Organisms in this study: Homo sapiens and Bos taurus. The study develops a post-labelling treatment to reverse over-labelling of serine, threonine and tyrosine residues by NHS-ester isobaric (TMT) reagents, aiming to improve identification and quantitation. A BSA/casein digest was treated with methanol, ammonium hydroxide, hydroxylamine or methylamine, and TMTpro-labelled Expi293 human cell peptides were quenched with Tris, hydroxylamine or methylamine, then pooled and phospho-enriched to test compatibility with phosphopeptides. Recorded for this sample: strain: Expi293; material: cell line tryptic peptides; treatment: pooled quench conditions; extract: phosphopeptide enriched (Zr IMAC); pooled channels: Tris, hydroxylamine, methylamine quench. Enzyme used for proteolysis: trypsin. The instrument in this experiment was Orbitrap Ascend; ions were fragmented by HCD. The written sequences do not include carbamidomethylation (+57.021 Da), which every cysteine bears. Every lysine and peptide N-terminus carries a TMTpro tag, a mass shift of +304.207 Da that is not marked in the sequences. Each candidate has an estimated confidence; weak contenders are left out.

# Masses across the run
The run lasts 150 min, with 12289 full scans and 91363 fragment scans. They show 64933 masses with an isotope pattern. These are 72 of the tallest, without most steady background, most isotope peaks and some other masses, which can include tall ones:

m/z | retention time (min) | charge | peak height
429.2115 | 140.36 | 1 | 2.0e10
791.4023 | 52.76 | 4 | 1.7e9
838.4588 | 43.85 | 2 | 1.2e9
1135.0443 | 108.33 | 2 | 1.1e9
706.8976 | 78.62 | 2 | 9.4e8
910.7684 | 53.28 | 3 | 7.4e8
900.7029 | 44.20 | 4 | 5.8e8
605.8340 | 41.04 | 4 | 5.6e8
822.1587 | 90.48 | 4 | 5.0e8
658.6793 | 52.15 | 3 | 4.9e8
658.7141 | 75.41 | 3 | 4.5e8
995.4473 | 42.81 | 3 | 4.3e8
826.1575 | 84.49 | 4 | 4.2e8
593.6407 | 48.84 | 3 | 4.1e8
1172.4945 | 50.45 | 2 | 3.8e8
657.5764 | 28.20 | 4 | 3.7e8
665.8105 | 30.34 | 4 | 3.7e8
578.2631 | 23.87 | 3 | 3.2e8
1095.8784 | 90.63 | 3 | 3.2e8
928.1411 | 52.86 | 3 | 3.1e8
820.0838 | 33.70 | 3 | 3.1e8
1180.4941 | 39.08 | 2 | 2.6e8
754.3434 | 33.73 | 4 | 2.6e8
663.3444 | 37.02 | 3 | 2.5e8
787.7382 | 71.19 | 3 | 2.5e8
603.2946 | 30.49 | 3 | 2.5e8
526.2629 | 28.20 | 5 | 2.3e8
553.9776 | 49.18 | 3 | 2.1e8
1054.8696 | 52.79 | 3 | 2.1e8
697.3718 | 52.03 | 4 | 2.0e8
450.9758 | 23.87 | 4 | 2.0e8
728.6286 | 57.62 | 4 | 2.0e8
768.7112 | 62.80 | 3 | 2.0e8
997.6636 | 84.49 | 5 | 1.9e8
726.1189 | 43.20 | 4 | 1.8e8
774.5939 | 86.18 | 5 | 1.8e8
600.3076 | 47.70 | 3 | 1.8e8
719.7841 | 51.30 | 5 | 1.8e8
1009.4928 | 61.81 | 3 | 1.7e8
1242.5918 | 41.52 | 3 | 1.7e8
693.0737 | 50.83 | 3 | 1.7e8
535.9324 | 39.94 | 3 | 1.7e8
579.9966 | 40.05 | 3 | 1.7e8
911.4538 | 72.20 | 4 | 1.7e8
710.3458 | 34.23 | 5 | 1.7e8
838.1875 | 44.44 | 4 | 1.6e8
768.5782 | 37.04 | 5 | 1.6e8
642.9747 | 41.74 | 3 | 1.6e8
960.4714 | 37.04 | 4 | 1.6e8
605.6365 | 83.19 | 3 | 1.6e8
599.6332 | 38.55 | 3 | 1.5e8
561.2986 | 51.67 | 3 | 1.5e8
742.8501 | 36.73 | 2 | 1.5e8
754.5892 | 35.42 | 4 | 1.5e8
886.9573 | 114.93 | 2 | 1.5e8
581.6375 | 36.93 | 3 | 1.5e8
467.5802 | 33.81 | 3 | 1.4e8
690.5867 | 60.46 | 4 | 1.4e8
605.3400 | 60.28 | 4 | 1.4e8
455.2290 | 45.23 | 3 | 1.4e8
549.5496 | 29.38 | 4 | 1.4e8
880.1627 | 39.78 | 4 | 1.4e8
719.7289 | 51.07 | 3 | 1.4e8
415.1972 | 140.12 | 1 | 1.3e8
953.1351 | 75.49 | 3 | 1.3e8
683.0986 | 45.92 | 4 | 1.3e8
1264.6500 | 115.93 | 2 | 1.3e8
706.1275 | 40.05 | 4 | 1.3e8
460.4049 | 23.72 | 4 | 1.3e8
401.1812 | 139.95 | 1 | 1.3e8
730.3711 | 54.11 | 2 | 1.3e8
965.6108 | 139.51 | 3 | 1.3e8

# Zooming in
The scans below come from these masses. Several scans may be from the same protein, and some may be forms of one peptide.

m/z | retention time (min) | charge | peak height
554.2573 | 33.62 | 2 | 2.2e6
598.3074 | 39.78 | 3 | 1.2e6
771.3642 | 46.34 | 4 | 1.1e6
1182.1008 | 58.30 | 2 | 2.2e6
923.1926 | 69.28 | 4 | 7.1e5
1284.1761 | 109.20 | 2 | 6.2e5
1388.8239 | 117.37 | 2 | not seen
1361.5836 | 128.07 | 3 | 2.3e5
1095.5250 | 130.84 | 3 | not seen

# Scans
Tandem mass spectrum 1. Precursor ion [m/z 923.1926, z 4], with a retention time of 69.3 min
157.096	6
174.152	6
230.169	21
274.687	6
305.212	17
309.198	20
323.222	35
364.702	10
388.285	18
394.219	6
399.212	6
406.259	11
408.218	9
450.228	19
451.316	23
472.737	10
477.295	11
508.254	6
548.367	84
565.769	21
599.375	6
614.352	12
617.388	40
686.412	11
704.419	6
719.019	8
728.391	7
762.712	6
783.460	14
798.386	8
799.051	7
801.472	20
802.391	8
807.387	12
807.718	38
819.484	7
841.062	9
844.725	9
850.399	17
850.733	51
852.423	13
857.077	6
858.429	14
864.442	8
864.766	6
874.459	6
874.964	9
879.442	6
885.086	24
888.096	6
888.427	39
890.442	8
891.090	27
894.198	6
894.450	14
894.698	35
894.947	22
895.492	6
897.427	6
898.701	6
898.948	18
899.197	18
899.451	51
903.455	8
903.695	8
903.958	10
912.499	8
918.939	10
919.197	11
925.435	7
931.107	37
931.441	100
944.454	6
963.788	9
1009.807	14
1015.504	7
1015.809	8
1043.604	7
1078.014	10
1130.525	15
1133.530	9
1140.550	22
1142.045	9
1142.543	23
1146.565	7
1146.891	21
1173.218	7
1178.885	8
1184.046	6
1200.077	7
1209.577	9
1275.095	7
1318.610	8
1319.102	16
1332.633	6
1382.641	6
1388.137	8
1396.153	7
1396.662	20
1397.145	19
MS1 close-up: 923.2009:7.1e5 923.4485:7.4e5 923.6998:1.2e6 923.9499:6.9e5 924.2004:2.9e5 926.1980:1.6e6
Top hit: unassigned

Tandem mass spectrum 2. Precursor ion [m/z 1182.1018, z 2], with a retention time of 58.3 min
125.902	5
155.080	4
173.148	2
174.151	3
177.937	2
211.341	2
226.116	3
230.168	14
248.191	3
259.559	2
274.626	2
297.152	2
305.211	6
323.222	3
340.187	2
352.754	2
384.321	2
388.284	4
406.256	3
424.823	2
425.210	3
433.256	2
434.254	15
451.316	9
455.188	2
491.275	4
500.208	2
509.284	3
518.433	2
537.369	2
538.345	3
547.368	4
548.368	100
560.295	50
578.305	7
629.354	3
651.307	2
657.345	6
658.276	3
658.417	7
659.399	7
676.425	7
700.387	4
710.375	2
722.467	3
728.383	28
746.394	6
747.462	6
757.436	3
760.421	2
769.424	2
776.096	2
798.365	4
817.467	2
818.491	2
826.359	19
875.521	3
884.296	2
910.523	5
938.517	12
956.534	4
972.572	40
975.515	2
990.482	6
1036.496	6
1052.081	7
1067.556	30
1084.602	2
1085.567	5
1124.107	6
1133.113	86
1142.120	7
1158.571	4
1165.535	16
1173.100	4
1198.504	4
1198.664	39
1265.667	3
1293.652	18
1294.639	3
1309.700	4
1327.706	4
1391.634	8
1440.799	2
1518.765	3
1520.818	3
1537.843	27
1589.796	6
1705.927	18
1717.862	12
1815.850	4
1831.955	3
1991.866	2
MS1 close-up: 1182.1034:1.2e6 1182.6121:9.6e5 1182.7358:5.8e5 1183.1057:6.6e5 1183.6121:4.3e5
Top hit: EGS[+79.9663]PAPLEPEPGAAQPK
Est. probability: 99%
Not ruled out: nothing close
From: Forkhead box protein K2 (FOXK2, Q01167)
Interpreted peaks: 155.080: int PG, 226.116: int QP, 297.152: int AQP, 305.211: cleaved tag, 340.187: int PLE, 406.256: a1, 425.210: int PGAAQ, 434.254: b1, 451.316: y1, 491.275: b2, 548.368: y2, 560.295: b3-H3PO4, 657.345: b4-H3PO4, 658.276: b3, 658.417: y3-H2O, 659.399: y3-NH3, 676.425: y3, 728.383: b5-H3PO4, 747.462: y4, 760.421: y12-H2O²⁺, 769.424: y12²⁺, 798.365: a5, 818.491: y5, 826.359: b5, 875.521: y6, 938.517: b7-H3PO4, 972.572: y7, 1036.496: b7, 1067.556: b8-H3PO4, 1133.113: precursor-H3PO4²⁺, 1165.535: b8, 1173.100: precursor-H2O²⁺, 1198.664: y9, 1293.652: b10-H3PO4, 1309.700: y10-H2O, 1327.706: y10, 1391.634: b10, 1440.799: y11, 1518.765: b13-H3PO4, 1520.818: y12-NH3, 1537.843: y12, 1589.796: b14-H3PO4, 1705.927: y14, 1717.862: b15-H3PO4, 1815.850: b15

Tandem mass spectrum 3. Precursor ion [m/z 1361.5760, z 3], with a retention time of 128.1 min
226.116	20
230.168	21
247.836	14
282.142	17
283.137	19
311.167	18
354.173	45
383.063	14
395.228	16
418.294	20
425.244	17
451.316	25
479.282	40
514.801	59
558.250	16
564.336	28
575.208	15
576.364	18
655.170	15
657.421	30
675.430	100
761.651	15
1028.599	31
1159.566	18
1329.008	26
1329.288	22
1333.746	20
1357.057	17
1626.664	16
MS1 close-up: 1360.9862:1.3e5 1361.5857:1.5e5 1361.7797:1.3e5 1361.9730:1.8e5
Top hit: none found

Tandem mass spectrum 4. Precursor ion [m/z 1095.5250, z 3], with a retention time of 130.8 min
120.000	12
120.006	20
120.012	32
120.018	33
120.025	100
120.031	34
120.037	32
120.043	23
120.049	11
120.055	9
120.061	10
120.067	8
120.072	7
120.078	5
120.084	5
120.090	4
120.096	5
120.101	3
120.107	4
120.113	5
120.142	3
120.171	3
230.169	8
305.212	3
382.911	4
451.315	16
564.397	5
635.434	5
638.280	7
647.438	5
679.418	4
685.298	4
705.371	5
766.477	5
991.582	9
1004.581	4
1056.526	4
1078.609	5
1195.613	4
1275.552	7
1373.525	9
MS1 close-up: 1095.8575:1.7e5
Top hit: LENEGS[+79.9663]DEDIETDVLYSPQMALK
Est. probability: 90%
Not ruled out: nothing close
From: Protein O-GlcNAcase (OGA, O60502)
Interpreted peaks: 305.212: cleaved tag, 451.315: y1, 564.397: y2, 635.434: y3, 766.477: y4, 991.582: y6, 1078.609: y7, 1275.552: b9-H3PO4, 1373.525: b9

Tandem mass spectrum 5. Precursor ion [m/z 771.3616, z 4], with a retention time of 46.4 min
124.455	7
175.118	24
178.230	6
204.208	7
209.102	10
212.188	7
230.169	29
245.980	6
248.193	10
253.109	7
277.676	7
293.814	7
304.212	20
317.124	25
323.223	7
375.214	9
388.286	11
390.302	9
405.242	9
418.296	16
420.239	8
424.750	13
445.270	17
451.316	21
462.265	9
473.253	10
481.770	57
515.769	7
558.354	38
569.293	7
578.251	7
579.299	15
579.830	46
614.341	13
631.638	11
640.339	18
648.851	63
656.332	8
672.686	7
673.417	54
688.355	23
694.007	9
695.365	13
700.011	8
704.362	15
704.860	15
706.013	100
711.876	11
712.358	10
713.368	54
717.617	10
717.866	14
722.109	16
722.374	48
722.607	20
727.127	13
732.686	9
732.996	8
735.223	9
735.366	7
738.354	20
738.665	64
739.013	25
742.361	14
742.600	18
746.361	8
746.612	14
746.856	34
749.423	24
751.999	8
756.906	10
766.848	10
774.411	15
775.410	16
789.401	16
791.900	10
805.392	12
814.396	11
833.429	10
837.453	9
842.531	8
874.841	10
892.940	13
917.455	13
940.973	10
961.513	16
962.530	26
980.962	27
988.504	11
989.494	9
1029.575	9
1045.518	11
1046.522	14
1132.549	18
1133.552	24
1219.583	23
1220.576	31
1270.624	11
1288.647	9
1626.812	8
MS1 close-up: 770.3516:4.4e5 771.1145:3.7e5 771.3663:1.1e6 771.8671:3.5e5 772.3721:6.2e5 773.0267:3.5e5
Top hit: S[+79.9663]APAS[+79.9663]PNHAGVLSAHSSGAQTPESLSR selected as M+2
Est. probability: 45%
Not ruled out: SAPAS[+79.9663]PNHAGVLS[+79.9663]AHSSGAQTPESLSR selected as M+2 (prob. 35%); S[+79.9663]APAS[+79.9663]PN[+0.9840]HAGVLSAHSSGAQTPESLSR selected as M+1 (prob. 10%)
From: Forkhead box protein K2 (FOXK2, Q01167)
Interpreted peaks for the leading candidate: 175.118: y1, 445.270: b2-H3PO4, 462.265: y4, 688.355: y6, 746.361: precursor-H3PO4⁴⁺, 746.612: precursor-H3PO4⁴⁺+i, 746.856: precursor-H3PO4⁴⁺+2i, 789.401: y7, 805.392: y16-H2O²⁺, 814.396: y16²⁺, 917.455: y8, 988.504: y9, 1045.518: y10, 1046.522: y10+i, 1132.549: y11, 1133.552: y11+i, 1219.583: y12, 1220.576: y25-H3PO4²⁺

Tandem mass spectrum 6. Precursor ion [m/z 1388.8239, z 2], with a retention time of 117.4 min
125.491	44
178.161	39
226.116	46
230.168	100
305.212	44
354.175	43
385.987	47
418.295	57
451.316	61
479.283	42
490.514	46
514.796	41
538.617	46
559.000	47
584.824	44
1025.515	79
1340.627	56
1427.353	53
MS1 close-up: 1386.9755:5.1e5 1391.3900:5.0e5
Top hit: unassigned

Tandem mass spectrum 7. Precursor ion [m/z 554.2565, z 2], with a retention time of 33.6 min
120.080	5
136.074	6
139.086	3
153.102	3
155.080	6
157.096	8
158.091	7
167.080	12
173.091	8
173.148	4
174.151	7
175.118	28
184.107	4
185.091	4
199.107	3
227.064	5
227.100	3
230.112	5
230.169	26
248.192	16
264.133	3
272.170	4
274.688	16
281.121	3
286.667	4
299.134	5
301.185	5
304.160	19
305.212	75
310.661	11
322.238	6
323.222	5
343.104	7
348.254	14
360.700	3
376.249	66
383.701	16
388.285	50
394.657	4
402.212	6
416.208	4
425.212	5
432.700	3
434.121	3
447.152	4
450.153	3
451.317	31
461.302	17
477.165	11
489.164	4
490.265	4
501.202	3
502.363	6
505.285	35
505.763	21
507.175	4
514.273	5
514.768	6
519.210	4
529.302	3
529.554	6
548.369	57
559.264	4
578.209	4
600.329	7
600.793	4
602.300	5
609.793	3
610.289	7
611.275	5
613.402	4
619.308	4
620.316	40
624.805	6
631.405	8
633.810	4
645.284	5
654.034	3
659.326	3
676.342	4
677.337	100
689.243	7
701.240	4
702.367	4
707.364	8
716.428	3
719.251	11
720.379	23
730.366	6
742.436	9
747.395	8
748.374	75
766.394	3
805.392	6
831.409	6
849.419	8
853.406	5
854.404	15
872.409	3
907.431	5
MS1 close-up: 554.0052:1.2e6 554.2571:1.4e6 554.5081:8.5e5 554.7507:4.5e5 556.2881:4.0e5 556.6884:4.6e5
Top hit: unknown

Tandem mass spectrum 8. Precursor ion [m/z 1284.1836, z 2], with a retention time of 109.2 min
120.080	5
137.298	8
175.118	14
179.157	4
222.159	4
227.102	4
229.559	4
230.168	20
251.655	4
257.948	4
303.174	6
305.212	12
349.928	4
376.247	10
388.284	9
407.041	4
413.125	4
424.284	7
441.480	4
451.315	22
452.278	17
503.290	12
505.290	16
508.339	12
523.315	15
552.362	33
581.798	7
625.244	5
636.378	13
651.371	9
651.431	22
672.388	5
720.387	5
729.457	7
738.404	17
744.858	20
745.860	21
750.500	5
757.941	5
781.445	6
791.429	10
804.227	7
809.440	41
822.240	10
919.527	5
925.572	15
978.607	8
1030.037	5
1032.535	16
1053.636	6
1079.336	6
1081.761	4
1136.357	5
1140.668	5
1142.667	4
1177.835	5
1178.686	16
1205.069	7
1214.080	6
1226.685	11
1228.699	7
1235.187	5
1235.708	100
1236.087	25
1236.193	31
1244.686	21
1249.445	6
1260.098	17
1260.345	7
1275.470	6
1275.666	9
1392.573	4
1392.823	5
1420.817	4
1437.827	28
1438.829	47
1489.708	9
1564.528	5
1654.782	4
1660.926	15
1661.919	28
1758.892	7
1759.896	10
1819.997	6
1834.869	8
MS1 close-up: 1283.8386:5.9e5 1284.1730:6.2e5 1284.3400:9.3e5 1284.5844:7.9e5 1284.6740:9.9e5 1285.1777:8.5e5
Top hit: FAQSAPGS[+79.9663]PLSSQPVLITVQR
Est. probability: 90%
Not ruled out: nothing close
From: Forkhead box protein K2 (FOXK2, Q01167)
Interpreted peaks: 120.080: immonium F, 175.118: y1, 303.174: y2, 305.212: cleaved tag, 424.284: a1, 452.278: b1, 503.290: y4, 523.315: b2, 651.371: b3, 720.387: b4-H2O, 729.457: y6, 738.404: b4, 781.445: a5, 791.429: b5-H2O, 809.440: b5, 925.572: y8, 1032.535: b8-H3PO4, 1053.636: y9, 1140.668: y10, 1235.187: precursor-H3PO4²⁺, 1275.666: precursor-NH3²⁺, 1420.817: y13-NH3, 1437.827: y13, 1438.829: y13+i, 1660.926: y16-H3PO4, 1661.919: y16-H3PO4+i, 1758.892: y16, 1759.896: y16+i

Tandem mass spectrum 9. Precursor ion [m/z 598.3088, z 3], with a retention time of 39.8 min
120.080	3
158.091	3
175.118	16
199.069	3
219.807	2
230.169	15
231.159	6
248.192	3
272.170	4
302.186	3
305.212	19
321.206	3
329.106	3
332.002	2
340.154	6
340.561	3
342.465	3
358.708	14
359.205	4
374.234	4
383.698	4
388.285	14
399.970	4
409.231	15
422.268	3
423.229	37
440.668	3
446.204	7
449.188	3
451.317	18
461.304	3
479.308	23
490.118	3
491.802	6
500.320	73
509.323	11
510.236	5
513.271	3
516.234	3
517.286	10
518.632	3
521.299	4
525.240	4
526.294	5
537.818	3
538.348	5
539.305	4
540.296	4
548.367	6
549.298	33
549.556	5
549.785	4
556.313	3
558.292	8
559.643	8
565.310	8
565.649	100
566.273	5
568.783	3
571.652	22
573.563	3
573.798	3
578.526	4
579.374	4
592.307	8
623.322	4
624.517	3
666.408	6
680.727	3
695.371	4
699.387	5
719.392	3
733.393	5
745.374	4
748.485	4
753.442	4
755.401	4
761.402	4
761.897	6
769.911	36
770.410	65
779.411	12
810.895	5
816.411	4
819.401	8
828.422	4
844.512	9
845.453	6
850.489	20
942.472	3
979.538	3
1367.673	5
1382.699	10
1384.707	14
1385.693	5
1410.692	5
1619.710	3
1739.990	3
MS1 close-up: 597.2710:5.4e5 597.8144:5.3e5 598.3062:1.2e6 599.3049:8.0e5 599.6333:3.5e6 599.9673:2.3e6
Top hit: RWS[+79.9663]EPSSQK
Est. probability: 99%
Not ruled out: nothing close
From: Phosphatidate phosphatase LPIN3 (LPIN3, Q9BQK8)
Interpreted peaks: 231.159: b1²⁺, 305.212: cleaved tag, 358.708: b3-H3PO4²⁺, 423.229: b4-H3PO4²⁺, 451.317: y1, 565.649: precursor-H3PO4³⁺, 579.374: y2, 592.307: precursor-H2O³⁺, 666.408: y3, 753.442: y4, 845.453: b4-H3PO4, 850.489: y5, 979.538: y6

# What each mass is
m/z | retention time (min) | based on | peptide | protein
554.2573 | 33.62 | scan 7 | unknown | -
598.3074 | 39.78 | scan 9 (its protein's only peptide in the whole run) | RWS[+79.9663]EPSSQK | LPIN3 (rests on one peptide)
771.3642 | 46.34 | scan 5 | S[+79.9663]APAS[+79.9663]PNHAGVLSAHSSGAQTPESLSR selected as M+2 (modification uncertain) | FOXK2
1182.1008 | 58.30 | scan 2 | EGS[+79.9663]PAPLEPEPGAAQPK | FOXK2
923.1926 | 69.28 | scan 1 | unknown | -
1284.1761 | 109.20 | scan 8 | FAQSAPGS[+79.9663]PLSSQPVLITVQR | FOXK2
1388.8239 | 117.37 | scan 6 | unknown | -
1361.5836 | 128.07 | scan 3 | unknown | -
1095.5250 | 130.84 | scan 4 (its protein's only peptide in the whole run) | LENEGS[+79.9663]DEDIETDVLYSPQMALK | OGA (rests on one peptide)

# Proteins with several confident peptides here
- Scans 2, 5 and 8: 3 peptides of Forkhead box protein K2 (FOXK2, Q01167). These scans cover residues 369-412 and 421-441 of its 660 residues.